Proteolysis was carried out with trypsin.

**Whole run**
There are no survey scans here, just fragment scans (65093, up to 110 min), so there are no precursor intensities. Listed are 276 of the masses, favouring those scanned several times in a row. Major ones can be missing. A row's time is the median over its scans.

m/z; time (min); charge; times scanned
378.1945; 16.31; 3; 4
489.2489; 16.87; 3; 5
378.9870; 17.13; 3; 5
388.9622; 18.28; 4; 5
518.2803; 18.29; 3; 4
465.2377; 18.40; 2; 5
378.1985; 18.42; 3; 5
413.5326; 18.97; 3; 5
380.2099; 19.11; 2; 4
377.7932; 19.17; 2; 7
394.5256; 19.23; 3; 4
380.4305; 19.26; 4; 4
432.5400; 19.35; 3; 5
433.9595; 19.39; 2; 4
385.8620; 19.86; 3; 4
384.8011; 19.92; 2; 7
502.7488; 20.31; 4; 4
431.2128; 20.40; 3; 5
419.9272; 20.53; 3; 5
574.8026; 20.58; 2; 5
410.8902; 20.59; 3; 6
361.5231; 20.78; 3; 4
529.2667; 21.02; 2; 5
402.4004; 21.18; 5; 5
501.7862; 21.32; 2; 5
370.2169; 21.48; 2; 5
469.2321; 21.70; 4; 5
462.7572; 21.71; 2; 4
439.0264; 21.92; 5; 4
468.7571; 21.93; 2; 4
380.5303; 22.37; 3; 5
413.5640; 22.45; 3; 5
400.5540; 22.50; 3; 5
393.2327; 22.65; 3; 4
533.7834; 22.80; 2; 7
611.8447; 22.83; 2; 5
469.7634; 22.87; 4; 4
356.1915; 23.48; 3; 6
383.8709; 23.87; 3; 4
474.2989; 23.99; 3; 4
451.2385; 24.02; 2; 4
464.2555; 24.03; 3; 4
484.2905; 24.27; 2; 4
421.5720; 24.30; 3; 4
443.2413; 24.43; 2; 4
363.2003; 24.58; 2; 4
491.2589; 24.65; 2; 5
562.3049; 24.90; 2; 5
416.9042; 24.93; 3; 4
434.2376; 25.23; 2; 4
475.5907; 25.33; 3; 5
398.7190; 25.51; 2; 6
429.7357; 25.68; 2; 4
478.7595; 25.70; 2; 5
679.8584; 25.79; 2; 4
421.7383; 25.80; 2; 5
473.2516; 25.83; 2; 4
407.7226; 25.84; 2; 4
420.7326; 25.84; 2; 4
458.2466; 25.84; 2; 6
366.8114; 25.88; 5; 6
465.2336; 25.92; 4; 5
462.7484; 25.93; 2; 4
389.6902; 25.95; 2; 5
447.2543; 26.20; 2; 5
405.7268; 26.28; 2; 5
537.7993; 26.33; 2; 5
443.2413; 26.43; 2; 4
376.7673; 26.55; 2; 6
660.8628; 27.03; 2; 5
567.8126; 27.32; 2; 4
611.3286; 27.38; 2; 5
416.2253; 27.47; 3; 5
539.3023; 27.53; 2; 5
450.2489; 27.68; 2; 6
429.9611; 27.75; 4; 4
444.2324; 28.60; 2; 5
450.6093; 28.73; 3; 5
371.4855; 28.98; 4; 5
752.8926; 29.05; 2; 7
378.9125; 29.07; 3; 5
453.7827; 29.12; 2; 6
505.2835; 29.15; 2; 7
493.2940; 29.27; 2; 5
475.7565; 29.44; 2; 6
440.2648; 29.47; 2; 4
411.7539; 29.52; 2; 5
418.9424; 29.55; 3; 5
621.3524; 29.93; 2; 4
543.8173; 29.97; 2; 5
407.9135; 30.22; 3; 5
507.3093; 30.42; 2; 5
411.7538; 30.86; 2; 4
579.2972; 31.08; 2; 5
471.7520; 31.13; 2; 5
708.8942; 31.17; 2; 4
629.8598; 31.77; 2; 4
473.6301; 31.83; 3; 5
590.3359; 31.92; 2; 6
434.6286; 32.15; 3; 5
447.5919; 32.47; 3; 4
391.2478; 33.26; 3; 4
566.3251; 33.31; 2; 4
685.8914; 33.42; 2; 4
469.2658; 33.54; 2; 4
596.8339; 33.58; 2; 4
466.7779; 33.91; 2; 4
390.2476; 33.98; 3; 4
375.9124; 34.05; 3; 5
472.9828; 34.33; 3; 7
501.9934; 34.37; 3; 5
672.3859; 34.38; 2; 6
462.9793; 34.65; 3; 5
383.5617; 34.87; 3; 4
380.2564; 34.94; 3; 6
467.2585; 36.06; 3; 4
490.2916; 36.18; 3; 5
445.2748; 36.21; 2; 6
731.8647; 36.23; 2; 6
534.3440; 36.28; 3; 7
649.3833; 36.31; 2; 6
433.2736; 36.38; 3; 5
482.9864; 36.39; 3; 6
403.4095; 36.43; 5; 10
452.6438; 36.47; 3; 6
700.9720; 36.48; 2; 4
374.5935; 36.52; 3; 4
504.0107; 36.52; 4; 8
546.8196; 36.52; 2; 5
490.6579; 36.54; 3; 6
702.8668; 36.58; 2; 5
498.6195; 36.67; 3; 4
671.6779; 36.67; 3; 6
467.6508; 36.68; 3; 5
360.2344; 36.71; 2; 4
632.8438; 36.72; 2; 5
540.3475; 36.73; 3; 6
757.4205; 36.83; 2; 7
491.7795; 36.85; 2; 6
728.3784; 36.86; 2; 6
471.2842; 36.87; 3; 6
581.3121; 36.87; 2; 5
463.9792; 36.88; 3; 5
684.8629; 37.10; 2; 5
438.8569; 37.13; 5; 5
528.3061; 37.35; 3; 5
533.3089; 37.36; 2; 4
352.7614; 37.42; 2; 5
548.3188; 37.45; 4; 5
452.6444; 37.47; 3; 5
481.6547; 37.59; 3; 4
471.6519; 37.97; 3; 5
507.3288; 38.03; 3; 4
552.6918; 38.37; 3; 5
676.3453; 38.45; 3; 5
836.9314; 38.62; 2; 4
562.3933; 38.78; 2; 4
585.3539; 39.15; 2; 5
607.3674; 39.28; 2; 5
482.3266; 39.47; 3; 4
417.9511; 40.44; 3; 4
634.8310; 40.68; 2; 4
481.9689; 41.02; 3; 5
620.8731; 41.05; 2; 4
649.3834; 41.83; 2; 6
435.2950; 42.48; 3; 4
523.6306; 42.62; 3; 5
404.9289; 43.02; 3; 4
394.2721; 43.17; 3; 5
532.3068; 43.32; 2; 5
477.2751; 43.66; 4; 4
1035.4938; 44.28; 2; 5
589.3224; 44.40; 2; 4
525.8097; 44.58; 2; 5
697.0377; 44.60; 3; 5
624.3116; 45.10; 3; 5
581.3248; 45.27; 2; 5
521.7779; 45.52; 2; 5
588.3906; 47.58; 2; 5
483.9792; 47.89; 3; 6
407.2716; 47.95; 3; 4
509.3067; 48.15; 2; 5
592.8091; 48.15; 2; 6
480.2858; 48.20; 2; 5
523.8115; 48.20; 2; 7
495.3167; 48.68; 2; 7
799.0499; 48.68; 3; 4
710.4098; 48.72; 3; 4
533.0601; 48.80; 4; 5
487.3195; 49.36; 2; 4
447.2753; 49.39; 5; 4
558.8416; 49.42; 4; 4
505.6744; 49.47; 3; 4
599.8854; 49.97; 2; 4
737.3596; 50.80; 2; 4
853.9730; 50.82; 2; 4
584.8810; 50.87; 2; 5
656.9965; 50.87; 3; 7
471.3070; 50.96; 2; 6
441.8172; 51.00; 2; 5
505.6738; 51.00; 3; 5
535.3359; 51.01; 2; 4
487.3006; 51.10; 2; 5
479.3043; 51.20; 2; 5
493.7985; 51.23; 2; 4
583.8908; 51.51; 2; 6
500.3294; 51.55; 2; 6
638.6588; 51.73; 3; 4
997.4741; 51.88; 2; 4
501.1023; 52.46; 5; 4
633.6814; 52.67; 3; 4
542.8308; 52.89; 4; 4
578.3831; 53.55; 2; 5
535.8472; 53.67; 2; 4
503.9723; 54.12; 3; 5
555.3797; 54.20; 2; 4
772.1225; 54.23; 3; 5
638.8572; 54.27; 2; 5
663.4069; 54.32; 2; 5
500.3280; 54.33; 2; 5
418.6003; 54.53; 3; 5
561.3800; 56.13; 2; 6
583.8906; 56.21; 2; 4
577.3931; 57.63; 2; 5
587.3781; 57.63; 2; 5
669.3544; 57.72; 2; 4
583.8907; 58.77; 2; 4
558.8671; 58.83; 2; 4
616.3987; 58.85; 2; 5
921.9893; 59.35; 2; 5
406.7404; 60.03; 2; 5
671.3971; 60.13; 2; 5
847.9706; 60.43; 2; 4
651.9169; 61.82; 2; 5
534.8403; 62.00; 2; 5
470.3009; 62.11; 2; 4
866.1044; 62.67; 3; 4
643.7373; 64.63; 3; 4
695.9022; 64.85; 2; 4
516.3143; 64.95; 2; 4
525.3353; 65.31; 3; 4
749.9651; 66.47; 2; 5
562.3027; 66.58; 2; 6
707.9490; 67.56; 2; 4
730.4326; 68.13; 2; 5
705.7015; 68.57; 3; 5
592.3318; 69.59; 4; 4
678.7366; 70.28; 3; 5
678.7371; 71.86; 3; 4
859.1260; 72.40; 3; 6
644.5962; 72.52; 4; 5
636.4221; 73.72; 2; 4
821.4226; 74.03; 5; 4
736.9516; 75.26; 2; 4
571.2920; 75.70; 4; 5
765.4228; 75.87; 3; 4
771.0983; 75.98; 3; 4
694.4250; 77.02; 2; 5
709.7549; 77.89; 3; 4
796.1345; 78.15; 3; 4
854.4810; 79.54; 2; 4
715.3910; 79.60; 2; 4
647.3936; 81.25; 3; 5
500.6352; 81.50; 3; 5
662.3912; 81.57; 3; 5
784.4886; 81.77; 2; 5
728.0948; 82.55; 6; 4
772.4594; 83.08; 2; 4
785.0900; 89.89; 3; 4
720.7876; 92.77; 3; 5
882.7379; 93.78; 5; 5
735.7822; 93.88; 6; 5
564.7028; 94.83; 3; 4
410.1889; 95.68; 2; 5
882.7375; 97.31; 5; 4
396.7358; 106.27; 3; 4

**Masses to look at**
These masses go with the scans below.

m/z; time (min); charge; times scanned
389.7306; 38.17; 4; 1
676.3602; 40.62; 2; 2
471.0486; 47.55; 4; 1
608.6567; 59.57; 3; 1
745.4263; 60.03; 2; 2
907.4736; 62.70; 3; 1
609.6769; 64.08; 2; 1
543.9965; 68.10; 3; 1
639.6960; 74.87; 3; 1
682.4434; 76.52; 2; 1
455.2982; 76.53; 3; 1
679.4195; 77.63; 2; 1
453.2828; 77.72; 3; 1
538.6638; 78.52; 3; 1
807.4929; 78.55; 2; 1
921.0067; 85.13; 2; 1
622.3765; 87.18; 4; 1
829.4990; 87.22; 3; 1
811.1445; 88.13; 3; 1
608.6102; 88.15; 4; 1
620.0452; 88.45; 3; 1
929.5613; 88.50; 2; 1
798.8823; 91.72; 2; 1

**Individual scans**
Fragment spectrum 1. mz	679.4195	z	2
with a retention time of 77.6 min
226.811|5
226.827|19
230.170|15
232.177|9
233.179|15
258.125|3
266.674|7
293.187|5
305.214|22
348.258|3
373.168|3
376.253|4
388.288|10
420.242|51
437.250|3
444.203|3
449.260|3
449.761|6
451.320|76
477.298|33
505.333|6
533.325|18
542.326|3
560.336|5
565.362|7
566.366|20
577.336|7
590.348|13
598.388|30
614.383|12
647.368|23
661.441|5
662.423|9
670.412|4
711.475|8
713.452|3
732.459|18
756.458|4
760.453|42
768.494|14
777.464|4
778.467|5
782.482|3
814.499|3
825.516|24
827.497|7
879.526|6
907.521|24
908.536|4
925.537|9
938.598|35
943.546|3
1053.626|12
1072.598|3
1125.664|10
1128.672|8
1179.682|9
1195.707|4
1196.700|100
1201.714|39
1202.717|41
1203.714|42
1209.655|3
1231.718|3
Call: [TMTpro]-DLGGLFK[TMTpro] [almost certain, 99%]
Peak assignments:
- 451.32: y1
- 420.24: b1
- 760.45: b5
- 938.60: y6
- 598.39: y2
- 825.52: y5
- 907.52: b6
- 647.37: b4
- 305.21: intact tag
- 732.46: a5
- 533.33: b2
- 768.49: y4
- 590.35: b3
- 711.48: y3
- 879.53: a6
- 505.33: a2
- 670.41: parent-H2O^2

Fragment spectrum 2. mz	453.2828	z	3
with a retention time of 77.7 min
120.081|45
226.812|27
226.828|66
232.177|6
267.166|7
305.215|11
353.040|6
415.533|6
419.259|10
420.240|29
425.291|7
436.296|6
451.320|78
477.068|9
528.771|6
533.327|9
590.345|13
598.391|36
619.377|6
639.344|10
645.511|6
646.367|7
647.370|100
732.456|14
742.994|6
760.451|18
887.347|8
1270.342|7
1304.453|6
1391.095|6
The same neutral mass as scan 1, in a different charge state and at about the same time. The peaks in common include scan 1's b1, b2, b3, b4, b5, y1 and y2.
Call: [TMTpro]-DLGGLFK[TMTpro] [almost certain, 99%]
Peak assignments:
- 647.37: b4
- 451.32: y1
- 120.08: imm F
- 598.39: y2
- 420.24: b1
- 760.45: b5
- 732.46: a5
- 590.35: b3
- 305.22: intact tag
- 533.33: b2
- 619.38: a4

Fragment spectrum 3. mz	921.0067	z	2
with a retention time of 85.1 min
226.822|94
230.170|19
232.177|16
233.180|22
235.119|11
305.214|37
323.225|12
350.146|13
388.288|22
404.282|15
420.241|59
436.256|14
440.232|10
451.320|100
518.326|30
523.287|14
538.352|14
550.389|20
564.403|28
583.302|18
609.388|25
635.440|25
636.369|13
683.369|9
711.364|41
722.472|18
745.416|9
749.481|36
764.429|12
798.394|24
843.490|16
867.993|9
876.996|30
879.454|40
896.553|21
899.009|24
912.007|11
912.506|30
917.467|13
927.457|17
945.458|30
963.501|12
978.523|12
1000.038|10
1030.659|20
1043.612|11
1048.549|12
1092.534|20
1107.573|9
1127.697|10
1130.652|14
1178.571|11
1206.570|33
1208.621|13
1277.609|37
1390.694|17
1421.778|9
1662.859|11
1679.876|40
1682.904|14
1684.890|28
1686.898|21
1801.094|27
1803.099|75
Call: [TMTpro]-DYQSFFNALK[TMTpro] [almost certain, 99%]
Peak assignments:
- 451.32: y1
- 420.24: b1
- 711.36: b3
- 1277.61: b8
- 305.21: intact tag
- 749.48: y4
- 1206.57: b7
- 945.46: b5
- 912.51: parent-NH3^2
- 564.40: y2
- 635.44: y3
- 798.39: b4
- 896.55: y5
- 1092.53: b6
- 583.30: b2
- 1390.69: b9
- 927.46: b5-H2O
- 1130.65: y7
- 917.47: a5
- 1043.61: y6
- 912.01: parent-H2O^2
- 1178.57: a7
- 1421.78: y9
- 683.37: a3
Looks chimeric with: [TMTpro]-MSLQDVETMMPHDLVNAK[TMTpro]PVNAVVK[TMTpro] (4+, m/z 920.51): b2 523.29, y2 550.39, b3 636.37, b4 764.43, b5 879.45, b6 978.52, y7 1030.66

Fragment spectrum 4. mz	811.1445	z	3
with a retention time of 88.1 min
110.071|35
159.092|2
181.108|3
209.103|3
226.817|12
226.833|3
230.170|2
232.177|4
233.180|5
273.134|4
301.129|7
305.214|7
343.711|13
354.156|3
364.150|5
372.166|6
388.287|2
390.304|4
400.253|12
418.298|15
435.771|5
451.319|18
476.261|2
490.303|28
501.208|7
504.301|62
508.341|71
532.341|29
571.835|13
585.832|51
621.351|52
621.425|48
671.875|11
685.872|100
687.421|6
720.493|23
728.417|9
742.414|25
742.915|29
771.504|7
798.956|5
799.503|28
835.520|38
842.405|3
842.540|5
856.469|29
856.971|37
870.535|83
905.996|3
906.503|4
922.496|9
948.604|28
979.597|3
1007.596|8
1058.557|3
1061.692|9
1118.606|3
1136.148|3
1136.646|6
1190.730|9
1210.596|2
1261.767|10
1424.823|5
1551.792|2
Call: [TMTpro]-INPGLAHYAEIIDVLGK[TMTpro] [almost certain, 99%]
Peak assignments:
- 685.87: b10^2
- 870.54: b6
- 508.34: y2
- 504.30: b7^2
- 621.35: b9^2
- 585.83: b8^2
- 621.43: y3
- 835.52: y5
- 856.97: b13^2 M+1
- 110.07: imm H
- 532.34: b2
- 856.47: b13^2
- 742.92: b11^2 M+1
- 948.60: y6
- 799.50: b5
- 742.41: b11^2
- 720.49: y4
- 451.32: y1
- 418.30: b1
- 1261.77: y9
- 1061.69: y7
- 1190.73: y8
- 1007.60: b7
- 305.21: intact tag
- 771.50: a5
- 501.21: internal-HYAE
- 301.13: internal-HY
- 372.17: internal-AHY
- 798.96: b12^2
- 842.54: a6
- 364.15: internal-YAE
- 1424.82: y10
- 273.13: internal-HY-CO
- 390.30: a1
- 906.50: b14^2 M+1
- 181.11: internal-AH-CO
- 906.00: b14^2
- 209.10: internal-AH
- 979.60: a7
- 476.26: internal-PGLAH

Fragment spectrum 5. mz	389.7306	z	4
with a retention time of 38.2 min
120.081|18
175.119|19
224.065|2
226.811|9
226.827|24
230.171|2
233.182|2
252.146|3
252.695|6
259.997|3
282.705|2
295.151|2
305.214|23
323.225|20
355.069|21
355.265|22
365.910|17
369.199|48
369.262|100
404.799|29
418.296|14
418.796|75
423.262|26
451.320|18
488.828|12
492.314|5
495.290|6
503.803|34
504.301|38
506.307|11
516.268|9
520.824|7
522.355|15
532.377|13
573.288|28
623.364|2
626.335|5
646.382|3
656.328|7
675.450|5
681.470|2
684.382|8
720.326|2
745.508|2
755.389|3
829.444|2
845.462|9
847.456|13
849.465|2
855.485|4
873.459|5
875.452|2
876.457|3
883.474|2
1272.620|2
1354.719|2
Call: [TMTpro]-K[TMTpro]VM[Oxidation]GFGHR [almost certain, 99%]
Peak assignments:
- 369.26: b1^2
- 418.80: b2^2
- 369.20: y3
- 573.29: y5
- 305.21: intact tag
- 175.12: y1
- 120.08: imm F
- 516.27: y4
- 520.82: b4^2
- 656.33: y6-CH4SO
- 492.31: b3^2
- 755.39: y7-CH4SO
- 295.15: y2-NH3
- 720.33: y6

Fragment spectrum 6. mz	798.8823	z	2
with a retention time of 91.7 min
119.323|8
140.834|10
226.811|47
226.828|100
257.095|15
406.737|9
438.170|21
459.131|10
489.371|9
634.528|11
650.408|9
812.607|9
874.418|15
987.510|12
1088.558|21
Call: [Acetyl]-TMYATLEEAIDAAR [highly likely, 90%]
Peak assignments:
- 438.17: b3
- 1088.56: y10
- 874.42: y8
- 257.10: b2-H2O
- 987.51: y9

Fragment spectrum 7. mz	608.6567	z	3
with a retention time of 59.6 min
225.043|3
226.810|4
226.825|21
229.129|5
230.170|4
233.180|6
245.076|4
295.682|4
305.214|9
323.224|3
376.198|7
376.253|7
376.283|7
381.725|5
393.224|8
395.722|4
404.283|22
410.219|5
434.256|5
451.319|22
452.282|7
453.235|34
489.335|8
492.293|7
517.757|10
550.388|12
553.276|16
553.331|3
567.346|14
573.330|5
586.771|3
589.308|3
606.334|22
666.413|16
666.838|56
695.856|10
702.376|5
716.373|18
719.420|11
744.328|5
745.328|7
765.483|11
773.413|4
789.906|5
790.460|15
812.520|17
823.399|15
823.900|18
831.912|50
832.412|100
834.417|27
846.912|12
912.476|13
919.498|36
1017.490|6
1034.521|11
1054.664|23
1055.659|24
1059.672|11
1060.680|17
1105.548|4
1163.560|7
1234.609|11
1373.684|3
Call: [TMTpro]-ERAEDEAINVFAR [almost certain, 99%]
Peak assignments:
- 666.84: b9^2
- 919.50: y8
- 453.24: b5^2
- 606.33: y5
- 716.37: b10^2
- 553.28: b7^2
- 790.46: y7
- 912.48: parent^2
- 1234.61: y11
- 719.42: y6
- 695.86: y12^2
- 517.76: b6^2
- 305.21: intact tag
- 393.22: y3
- 1163.56: y10
- 376.20: y3-NH3
- 492.29: y4
- 789.91: b11^2
- 573.33: b2-NH3
- 434.26: b1
- 229.13: y2-NH3
- 773.41: b4-NH3
- 1105.55: b7
- 395.72: b4^2
- 295.68: b2^2
- 1373.68: y12-NH3
- 589.31: y5-NH3

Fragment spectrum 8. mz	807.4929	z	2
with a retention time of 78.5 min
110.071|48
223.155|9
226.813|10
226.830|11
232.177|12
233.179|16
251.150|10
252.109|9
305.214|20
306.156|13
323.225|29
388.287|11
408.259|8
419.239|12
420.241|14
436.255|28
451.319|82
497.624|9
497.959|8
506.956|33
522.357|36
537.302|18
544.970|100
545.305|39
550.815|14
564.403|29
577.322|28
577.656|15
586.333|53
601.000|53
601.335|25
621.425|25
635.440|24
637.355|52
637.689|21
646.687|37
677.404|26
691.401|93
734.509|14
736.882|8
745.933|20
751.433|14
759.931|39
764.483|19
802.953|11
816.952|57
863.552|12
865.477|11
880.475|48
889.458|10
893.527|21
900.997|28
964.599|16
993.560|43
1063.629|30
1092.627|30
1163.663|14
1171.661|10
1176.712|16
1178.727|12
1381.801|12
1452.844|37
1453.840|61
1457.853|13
Call: [TMTpro]-MTLTEIVAK[TMTpro] [almost certain, 99%]
Peak assignments:
- 451.32: y1
- 880.48: b5
- 993.56: b6
- 522.36: y2
- 1092.63: b7
- 436.26: b1
- 621.43: y3
- 305.21: intact tag
- 537.30: b2
- 964.60: y6
- 734.51: y4
- 751.43: b4
- 1163.66: b8
- 1178.73: y8
- 863.55: y5
- 408.26: a1

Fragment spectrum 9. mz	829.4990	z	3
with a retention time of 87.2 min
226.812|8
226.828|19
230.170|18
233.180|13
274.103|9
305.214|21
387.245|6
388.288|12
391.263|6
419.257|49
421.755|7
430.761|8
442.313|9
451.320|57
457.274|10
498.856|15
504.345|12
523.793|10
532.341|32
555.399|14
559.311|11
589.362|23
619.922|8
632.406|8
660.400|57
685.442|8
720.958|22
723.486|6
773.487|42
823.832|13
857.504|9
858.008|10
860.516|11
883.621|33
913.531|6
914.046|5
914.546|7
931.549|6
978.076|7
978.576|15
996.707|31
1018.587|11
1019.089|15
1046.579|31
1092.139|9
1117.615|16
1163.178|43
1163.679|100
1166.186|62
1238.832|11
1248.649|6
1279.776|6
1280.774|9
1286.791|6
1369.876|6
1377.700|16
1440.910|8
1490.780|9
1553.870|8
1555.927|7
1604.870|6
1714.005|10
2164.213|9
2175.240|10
Call: [TMTpro]-NIGAISADAMEILK[TMTpro]K[TMTpro] [almost certain, 99%]
Peak assignments:
- 451.32: y1
- 660.40: b4
- 419.26: b1
- 773.49: b5
- 883.62: y2
- 532.34: b2
- 996.71: y3
- 1046.58: b8
- 589.36: b3
- 720.96: y7^2
- 305.21: intact tag
- 1117.62: b9
- 1377.70: b11
- 1019.09: b14^2 M+1
- 498.86: y3^2
- 978.58: y13^2 M+1
- 555.40: y4^2
- 504.35: a2
- 860.52: b6
- 1018.59: b14^2
- 1238.83: y5
- 1714.01: y10
- 858.01: y10^2 M+1
- 1490.78: b12
- 442.31: y2^2
- 274.10: internal-SAD
- 857.50: y10^2
- 685.44: y6^2
- 632.41: a4
- 1440.91: y7
- 619.92: y5^2
- 914.55: y11^2 M+1
- 978.08: y13^2
- 1555.93: y8
- 1248.65: b10
- 1369.88: y6
- 931.55: b7
- 391.26: a1
- 914.05: y11^2

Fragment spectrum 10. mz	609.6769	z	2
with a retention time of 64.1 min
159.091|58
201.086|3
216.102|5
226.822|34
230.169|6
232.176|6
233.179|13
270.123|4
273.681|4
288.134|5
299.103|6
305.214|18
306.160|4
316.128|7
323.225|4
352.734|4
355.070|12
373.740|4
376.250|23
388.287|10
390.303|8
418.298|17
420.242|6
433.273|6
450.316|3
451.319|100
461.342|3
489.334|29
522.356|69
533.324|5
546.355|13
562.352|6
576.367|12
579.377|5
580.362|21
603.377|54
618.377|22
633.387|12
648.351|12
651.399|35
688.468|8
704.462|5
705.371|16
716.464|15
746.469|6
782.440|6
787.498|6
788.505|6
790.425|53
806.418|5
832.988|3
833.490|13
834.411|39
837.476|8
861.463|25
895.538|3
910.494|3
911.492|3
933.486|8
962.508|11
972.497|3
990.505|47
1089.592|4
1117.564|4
Call: unassigned
Seems to contain ions of: [TMTpro]-ALEGDAEWEAK[TMTpro] (3+, m/z 609.66): y1 451.32, b2 489.33, y2 522.36, b3 618.38, y3 651.40, b5 790.43, y4 837.48, b6 861.46, b7 990.51

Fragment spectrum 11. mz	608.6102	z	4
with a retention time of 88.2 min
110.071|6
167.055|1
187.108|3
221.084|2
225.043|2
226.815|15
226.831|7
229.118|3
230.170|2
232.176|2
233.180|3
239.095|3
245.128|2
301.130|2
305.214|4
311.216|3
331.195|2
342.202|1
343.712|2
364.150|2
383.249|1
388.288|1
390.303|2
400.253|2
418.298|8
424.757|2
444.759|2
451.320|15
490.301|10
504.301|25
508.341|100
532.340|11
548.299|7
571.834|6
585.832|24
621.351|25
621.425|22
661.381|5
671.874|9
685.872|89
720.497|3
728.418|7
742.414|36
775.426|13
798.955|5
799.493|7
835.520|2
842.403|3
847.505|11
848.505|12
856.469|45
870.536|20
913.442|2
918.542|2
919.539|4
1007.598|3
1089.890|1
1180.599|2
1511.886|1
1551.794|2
The same neutral mass as scan 4, at another charge and at about the same time. The peaks in common include that scan's b11^2, b12^2, b13^2, y1, y2, y3, y4 and y5.
Call: [TMTpro]-INPGLAHYAEIIDVLGK[TMTpro] [almost certain, 99%]
Peak assignments:
- 508.34: y2
- 685.87: b10^2
- 856.47: b13^2
- 742.41: b11^2
- 621.35: b9^2
- 504.30: b7^2
- 585.83: b8^2
- 621.43: y3
- 870.54: b6
- 451.32: y1
- 532.34: b2
- 418.30: b1
- 799.49: b5
- 110.07: imm H
- 798.96: b12^2
- 305.21: intact tag
- 229.12: internal-ID
- 311.22: y3^2
- 720.50: y4
- 1007.60: b7
- 835.52: y5
- 301.13: internal-HY
- 390.30: a1
- 364.15: internal-YAE
- 342.20: internal-IID

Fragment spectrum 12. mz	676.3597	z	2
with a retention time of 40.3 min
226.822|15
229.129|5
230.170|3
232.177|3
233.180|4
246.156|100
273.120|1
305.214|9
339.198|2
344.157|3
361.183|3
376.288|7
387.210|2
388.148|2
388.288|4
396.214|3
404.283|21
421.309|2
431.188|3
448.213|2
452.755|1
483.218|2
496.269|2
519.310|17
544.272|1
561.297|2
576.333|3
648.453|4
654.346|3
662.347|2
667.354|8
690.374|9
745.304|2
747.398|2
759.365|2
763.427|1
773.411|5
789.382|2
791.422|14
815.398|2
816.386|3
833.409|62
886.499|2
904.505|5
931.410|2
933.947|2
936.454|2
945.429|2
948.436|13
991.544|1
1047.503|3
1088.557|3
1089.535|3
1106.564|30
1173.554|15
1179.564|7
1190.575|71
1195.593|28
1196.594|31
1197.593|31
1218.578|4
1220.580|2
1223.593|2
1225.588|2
Call: [TMTpro]-VDGNTISDAR [almost certain, 99%]
Peak assignments:
- 246.16: y2
- 833.41: y8
- 1106.56: b8
- 404.28: b1
- 519.31: b2
- 791.42: b5
- 948.44: y9
- 690.37: b4
- 305.21: intact tag
- 667.35: parent-H2O^2
- 376.29: a1
- 904.51: b6
- 773.41: b5-H2O
- 229.13: y2-NH3
- 431.19: y4-NH3
- 576.33: b3
- 344.16: y3-NH3
- 1089.54: b8-NH3
- 816.39: y8-NH3
- 361.18: y3
- 1088.56: b8-H2O
- 561.30: y5
- 448.21: y4
- 931.41: y9-NH3
- 886.50: b6-H2O
- 388.15: internal-DGNT
- 662.35: y6
- 815.40: y8-H2O
- 759.37: y7-NH3
- 763.43: a5
- 273.12: internal-GNT
- 544.27: y5-NH3
- 991.54: b7

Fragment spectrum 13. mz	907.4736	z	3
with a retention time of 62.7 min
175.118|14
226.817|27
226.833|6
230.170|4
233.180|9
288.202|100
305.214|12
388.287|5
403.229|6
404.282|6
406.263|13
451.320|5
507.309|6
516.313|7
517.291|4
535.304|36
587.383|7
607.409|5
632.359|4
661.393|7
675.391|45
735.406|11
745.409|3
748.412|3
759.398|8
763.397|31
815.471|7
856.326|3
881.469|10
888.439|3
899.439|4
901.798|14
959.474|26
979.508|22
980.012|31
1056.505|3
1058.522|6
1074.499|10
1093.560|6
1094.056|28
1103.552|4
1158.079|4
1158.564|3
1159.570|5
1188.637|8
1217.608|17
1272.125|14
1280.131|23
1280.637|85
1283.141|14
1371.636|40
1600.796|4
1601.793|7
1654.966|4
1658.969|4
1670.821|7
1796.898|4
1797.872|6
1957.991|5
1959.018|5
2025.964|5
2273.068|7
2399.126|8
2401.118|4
Call: [TMTpro]-TQ[Deamidated]PMPGK[TMTpro]PAEDAENELDIR [almost certain, 99%]
Peak assignments:
- 288.20: y2
- 675.39: b7^2
- 1371.64: y12
- 535.30: b2
- 980.01: y15^2 M+1
- 763.40: b4
- 1094.06: b15-H2O^2
- 959.47: y8
- 979.51: y15^2
- 175.12: y1
- 901.80: parent-NH3^3
- 406.26: b1
- 305.21: intact tag
- 735.41: a4
- 1074.50: y9
- 881.47: b11^2
- 759.40: y6
- 815.47: internal-PMPGK[TMTpro]
- 587.38: internal-PGK[TMTpro]
- 516.31: y4
- 507.31: a2
- 403.23: y3
- 1093.56: y17^2
- 632.36: b3
- 1158.08: y18^2
- 517.29: b2-H2O
- 888.44: y7

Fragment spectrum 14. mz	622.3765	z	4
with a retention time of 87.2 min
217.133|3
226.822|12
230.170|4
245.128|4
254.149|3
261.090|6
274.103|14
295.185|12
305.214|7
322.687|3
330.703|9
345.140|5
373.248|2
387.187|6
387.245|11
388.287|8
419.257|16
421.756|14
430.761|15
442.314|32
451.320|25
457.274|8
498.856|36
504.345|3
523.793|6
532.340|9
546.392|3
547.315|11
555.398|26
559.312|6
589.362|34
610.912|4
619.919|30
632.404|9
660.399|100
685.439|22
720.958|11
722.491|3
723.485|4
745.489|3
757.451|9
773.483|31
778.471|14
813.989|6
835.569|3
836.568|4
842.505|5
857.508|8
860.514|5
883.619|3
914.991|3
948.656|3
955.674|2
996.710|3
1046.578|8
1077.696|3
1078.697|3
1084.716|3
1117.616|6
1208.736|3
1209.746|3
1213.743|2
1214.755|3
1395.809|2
Same neutral mass as scan 9, in a different charge state and at about the same time. The peaks in common include that scan's y2^2, y3, y3^2, y4^2, y5^2, y6^2, y7^2 and y10^2.
Call: [TMTpro]-NIGAISADAMEILK[TMTpro]K[TMTpro] [almost certain, 99%]
Peak assignments:
- 660.40: b4
- 498.86: y3^2
- 589.36: b3
- 442.31: y2^2
- 773.48: b5
- 619.92: y5^2
- 555.40: y4^2
- 451.32: y1
- 685.44: y6^2
- 419.26: b1
- 778.47: y8^2
- 274.10: internal-SAD
- 720.96: y7^2
- 532.34: b2
- 632.40: a4
- 857.51: y10^2
- 1046.58: b8
- 305.21: intact tag
- 387.19: internal-ISAD
- 1117.62: b9
- 813.99: y9^2
- 261.09: internal-ME
- 860.51: b6
- 842.51: b6-H2O
- 345.14: internal-SADA
- 610.91: y5-H2O^2
- 546.39: internal-LK[TMTpro]
- 745.49: a5
- 996.71: y3
- 883.62: y2
- 504.35: a2

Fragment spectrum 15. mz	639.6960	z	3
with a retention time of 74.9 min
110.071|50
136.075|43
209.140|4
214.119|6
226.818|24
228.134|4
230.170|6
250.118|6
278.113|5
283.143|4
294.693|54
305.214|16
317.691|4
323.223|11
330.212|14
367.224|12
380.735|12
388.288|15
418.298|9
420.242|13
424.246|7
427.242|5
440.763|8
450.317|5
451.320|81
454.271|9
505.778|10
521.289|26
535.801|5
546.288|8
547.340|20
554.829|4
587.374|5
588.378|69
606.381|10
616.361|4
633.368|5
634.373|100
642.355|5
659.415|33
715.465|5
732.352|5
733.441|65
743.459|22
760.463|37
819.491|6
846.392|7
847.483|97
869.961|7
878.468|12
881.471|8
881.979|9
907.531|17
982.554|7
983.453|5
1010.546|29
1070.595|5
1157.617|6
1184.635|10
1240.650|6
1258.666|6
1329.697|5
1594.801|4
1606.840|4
Call: [TMTpro]-DTLVNYFTAHK[TMTpro] [almost certain, 99%]
Peak assignments:
- 634.37: b3
- 847.48: b5
- 451.32: y1
- 588.38: y2
- 733.44: b4
- 294.69: y2^2
- 110.07: imm H
- 136.08: imm Y
- 760.46: y4
- 659.42: y3
- 1010.55: b6
- 521.29: b2
- 907.53: y5
- 305.21: intact tag
- 330.21: y3^2
- 420.24: b1
- 380.74: y4^2
- 1184.64: y7
- 606.38: a3
- 454.27: y5^2
- 982.55: a6
- 1157.62: b7
- 1240.65: b8-H2O
- 250.12: internal-NY-CO
- 214.12: internal-VN
- 819.49: a5
- 1258.67: b8
- 535.80: y6^2
- 642.36: y8^2
- 1070.60: y6
- 278.11: internal-NY
- 1329.70: b9
- 616.36: b3-H2O

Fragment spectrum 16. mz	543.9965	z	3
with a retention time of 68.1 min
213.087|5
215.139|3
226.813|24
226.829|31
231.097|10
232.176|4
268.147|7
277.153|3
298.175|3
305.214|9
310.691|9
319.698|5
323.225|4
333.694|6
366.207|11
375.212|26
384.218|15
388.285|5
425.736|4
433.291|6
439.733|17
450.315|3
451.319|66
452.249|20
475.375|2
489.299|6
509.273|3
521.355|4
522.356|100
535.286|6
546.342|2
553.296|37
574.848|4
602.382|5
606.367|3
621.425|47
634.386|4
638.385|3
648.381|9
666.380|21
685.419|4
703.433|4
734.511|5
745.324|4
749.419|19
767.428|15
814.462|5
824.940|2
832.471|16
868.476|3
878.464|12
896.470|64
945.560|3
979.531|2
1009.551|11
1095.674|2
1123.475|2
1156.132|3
Relative to scan 8, the neutral mass is about 16.00 Da heavier. Recurring here: that scan's y1, y2, y3 and y4. Moved by the same mass: that scan's b1 to 452.25, b2 to 553.30, b4 to 767.43, b5 to 896.47, b6 to 1009.55.
Call: [TMTpro]-M[Oxidation]TLTEIVAK[TMTpro] [almost certain, 99%]
Peak assignments:
- 522.36: y2
- 451.32: y1
- 896.47: b5
- 621.43: y3
- 553.30: b2
- 666.38: b3
- 452.25: b1
- 749.42: b4-H2O
- 832.47: b5-CH4SO
- 767.43: b4
- 878.46: b5-H2O
- 1009.55: b6
- 231.10: internal-TE
- 305.21: intact tag
- 489.30: b2-CH4SO
- 535.29: b2-H2O
- 734.51: y4
- 602.38: b3-CH4SO
- 213.09: internal-TE-H2O
- 703.43: b4-CH4SO
- 638.39: a3
- 868.48: a5
- 215.14: internal-TL
- 945.56: b6-CH4SO

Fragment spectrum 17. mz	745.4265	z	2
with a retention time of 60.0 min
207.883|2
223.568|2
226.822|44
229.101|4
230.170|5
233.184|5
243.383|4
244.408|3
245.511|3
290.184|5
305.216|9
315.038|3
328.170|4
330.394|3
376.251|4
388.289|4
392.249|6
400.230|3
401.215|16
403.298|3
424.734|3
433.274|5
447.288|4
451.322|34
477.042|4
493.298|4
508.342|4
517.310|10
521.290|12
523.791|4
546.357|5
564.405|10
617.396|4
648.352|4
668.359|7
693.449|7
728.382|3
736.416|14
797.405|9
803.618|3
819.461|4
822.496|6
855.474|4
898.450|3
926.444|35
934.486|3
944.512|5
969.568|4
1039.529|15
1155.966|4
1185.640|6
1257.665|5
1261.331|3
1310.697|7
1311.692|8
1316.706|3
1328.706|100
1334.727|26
Call: [TMTpro]-SEFEEIK[TMTpro] [almost certain, 98%]
Peak assignments:
- 926.44: b5
- 451.32: y1
- 1039.53: b6
- 736.42: parent-H2O^2
- 521.29: b2
- 564.41: y2
- 797.41: b4
- 305.22: intact tag
- 693.45: y3
- 668.36: b3
- 822.50: y4
- 392.25: b1
- 969.57: y5
- 493.30: a2
- 898.45: a5

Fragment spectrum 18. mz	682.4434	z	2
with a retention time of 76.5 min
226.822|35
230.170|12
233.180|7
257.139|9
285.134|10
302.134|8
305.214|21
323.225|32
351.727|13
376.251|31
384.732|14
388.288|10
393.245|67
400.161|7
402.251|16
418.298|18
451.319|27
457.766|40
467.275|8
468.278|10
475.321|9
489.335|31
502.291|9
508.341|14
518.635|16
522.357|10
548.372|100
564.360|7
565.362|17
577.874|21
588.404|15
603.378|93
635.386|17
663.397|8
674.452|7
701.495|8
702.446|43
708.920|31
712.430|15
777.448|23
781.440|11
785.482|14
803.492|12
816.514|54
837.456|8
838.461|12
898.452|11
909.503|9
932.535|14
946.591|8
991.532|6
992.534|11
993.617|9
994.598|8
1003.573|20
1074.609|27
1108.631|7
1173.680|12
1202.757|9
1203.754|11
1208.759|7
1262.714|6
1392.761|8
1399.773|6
Call: [TMTpro]-LGLLDPK[TMTpro] [almost certain, 98%]
Peak assignments:
- 548.37: y2
- 816.51: b5
- 451.32: y1
- 305.21: intact tag
- 418.30: b1
- 588.40: b3
- 475.32: b2
- 946.59: y6
- 663.40: y3
Looks chimeric with: [TMTpro]-YVDVGATYYFNK[TMTpro] (3+, m/z 683.37): y2 565.36, y3 712.43, b4 781.44, b5 838.46, b6 909.50

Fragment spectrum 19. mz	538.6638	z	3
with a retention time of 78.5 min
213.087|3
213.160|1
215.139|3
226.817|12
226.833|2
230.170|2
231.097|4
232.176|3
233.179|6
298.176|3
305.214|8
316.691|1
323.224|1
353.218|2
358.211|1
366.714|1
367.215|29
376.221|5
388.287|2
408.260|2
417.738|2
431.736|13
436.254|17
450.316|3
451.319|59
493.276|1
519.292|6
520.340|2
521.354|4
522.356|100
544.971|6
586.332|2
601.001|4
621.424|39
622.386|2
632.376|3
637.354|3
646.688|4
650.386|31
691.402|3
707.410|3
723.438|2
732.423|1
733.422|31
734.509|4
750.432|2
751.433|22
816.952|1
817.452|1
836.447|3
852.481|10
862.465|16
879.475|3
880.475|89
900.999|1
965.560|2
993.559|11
The same neutral mass as scan 8, at another charge and at about the same time. Shared peaks include that scan's b1, b4, b5, b6, y1, y2, y3 and y4.
Call: [TMTpro]-MTLTEIVAK[TMTpro] [almost certain, 99%]
Peak assignments:
- 522.36: y2
- 880.48: b5
- 451.32: y1
- 621.42: y3
- 733.42: b4-H2O
- 650.39: b3
- 751.43: b4
- 436.25: b1
- 862.47: b5-H2O
- 993.56: b6
- 852.48: a5
- 305.21: intact tag
- 519.29: b2-H2O
- 734.51: y4
- 231.10: internal-TE
- 213.09: internal-TE-H2O
- 632.38: b3-H2O
- 215.14: internal-TL
- 622.39: a3
- 965.56: a6
- 408.26: a1
- 723.44: a4
- 213.16: internal-IV

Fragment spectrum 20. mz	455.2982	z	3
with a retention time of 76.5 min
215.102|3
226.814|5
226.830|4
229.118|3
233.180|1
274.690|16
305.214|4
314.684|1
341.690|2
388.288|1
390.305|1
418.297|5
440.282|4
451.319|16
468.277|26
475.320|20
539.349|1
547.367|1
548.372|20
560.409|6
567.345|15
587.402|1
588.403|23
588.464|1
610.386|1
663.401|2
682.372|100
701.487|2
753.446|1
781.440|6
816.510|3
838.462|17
The same neutral mass as scan 18, in a different charge state and at about the same time. Shared peaks include scan 18's b1, b2, b3, b5, y1, y2 and y3.
Call: [TMTpro]-LGLLDPK[TMTpro] [almost certain, 99%]
Peak assignments:
- 588.40: b3
- 548.37: y2
- 475.32: b2
- 451.32: y1
- 274.69: y2^2
- 560.41: a3
- 418.30: b1
- 305.21: intact tag
- 816.51: b5
- 701.49: b4
- 663.40: y3
- 390.31: a1

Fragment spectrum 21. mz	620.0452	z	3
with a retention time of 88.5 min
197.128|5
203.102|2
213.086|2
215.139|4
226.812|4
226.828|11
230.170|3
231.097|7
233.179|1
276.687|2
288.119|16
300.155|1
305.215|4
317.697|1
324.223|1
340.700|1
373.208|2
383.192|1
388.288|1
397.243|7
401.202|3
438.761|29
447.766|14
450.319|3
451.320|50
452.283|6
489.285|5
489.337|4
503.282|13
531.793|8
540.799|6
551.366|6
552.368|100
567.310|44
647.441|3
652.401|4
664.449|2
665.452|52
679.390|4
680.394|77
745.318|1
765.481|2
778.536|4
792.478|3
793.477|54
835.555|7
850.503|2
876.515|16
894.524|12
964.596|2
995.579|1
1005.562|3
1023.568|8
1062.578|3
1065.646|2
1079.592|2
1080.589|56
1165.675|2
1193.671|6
Call: [TMTpro]-FDILTEGIITK[TMTpro] [almost certain, 99%]
Peak assignments:
- 552.37: y2
- 680.39: b3
- 1080.59: b7
- 793.48: b4
- 665.45: y3
- 451.32: y1
- 567.31: b2
- 876.52: b5-H2O
- 288.12: internal-TEG
- 894.52: b5
- 1023.57: b6
- 835.56: y5
- 231.10: internal-TE
- 1193.67: b8
- 452.28: b1
- 197.13: internal-LT-H2O
- 652.40: a3
- 215.14: internal-LT
- 305.22: intact tag
- 778.54: y4
- 1005.56: b6-H2O
- 401.20: internal-LTEG
- 647.44: y3-H2O
- 1062.58: b7-H2O
- 276.69: y2^2
- 964.60: y6
- 765.48: a4
- 1165.68: a8
- 213.09: internal-TE-H2O
- 203.10: internal-TE-CO
- 1065.65: y7
- 324.22: y3-H2O^2
- 300.16: internal-EGI
- 995.58: a6

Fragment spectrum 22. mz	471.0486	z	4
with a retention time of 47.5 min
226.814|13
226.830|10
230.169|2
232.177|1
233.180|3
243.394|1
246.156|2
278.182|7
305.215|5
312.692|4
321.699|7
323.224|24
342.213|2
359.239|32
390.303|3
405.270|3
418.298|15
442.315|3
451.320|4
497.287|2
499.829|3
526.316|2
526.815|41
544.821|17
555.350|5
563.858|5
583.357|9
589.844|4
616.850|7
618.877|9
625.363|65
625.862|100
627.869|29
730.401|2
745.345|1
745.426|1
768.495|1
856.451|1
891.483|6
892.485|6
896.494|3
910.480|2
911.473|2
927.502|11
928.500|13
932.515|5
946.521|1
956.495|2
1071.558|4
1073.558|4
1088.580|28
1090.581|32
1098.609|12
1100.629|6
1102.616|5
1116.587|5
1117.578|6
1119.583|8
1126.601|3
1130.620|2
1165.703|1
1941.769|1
Call: [TMTpro]-LHSLQDK[TMTpro]K[TMTpro] [highly likely, 90%]
Peak assignments:
- 418.30: b1
- 321.70: b3^2
- 278.18: b2^2
- 305.22: intact tag
- 563.86: y4^2
- 312.69: b3-H2O^2
- 451.32: y1
- 390.30: a1
- 499.83: y3^2
- 442.32: y2^2

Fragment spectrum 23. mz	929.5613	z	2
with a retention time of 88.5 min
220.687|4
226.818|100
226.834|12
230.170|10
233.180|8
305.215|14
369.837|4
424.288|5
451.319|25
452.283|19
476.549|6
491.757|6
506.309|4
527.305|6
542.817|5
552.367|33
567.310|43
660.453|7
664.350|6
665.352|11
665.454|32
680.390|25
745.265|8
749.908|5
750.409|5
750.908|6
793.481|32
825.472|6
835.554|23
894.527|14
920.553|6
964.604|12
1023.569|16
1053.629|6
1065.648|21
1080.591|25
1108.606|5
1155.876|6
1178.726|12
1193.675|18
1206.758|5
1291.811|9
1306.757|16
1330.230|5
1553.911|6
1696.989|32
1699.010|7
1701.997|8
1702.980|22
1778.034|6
Same neutral mass as scan 21, in a different charge state and at about the same time. Recurring here: that scan's b7, b8, y1, y2, y3, y5, y6 and y7.
Call: [TMTpro]-FDILTEGIITK[TMTpro] [almost certain, 99%]
Peak assignments:
- 567.31: b2
- 552.37: y2
- 793.48: b4
- 665.45: y3
- 451.32: y1
- 680.39: b3
- 1080.59: b7
- 835.55: y5
- 1065.65: y7
- 452.28: b1
- 1193.68: b8
- 1023.57: b6
- 1306.76: b9
- 894.53: b5
- 305.22: intact tag
- 1178.73: y8
- 964.60: y6
- 1291.81: y9
- 920.55: parent-H2O^2
- 424.29: a1

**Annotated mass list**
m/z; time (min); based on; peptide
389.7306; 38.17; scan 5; [TMTpro]-K[TMTpro]VM[Oxidation]GFGHR
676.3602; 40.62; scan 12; [TMTpro]-VDGNTISDAR
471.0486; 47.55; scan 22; [TMTpro]-LHSLQDK[TMTpro]K[TMTpro]
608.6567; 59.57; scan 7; [TMTpro]-ERAEDEAINVFAR
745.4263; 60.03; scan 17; [TMTpro]-SEFEEIK[TMTpro]
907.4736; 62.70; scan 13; [TMTpro]-TQ[Deamidated]PMPGK[TMTpro]PAEDAENELDIR
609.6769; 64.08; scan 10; not assigned
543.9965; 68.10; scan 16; [TMTpro]-M[Oxidation]TLTEIVAK[TMTpro]
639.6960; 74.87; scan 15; [TMTpro]-DTLVNYFTAHK[TMTpro]
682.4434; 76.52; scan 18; [TMTpro]-LGLLDPK[TMTpro]
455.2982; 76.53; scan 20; [TMTpro]-LGLLDPK[TMTpro]
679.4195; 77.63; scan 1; [TMTpro]-DLGGLFK[TMTpro]
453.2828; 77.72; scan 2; [TMTpro]-DLGGLFK[TMTpro]
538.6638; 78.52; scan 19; [TMTpro]-MTLTEIVAK[TMTpro]
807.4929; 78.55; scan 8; [TMTpro]-MTLTEIVAK[TMTpro]
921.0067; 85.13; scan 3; [TMTpro]-DYQSFFNALK[TMTpro]
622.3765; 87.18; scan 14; [TMTpro]-NIGAISADAMEILK[TMTpro]K[TMTpro]
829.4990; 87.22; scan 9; [TMTpro]-NIGAISADAMEILK[TMTpro]K[TMTpro]
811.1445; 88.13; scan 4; [TMTpro]-INPGLAHYAEIIDVLGK[TMTpro]
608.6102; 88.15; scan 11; [TMTpro]-INPGLAHYAEIIDVLGK[TMTpro]
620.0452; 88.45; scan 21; [TMTpro]-FDILTEGIITK[TMTpro]
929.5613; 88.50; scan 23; [TMTpro]-FDILTEGIITK[TMTpro]
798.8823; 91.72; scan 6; [Acetyl]-TMYATLEEAIDAAR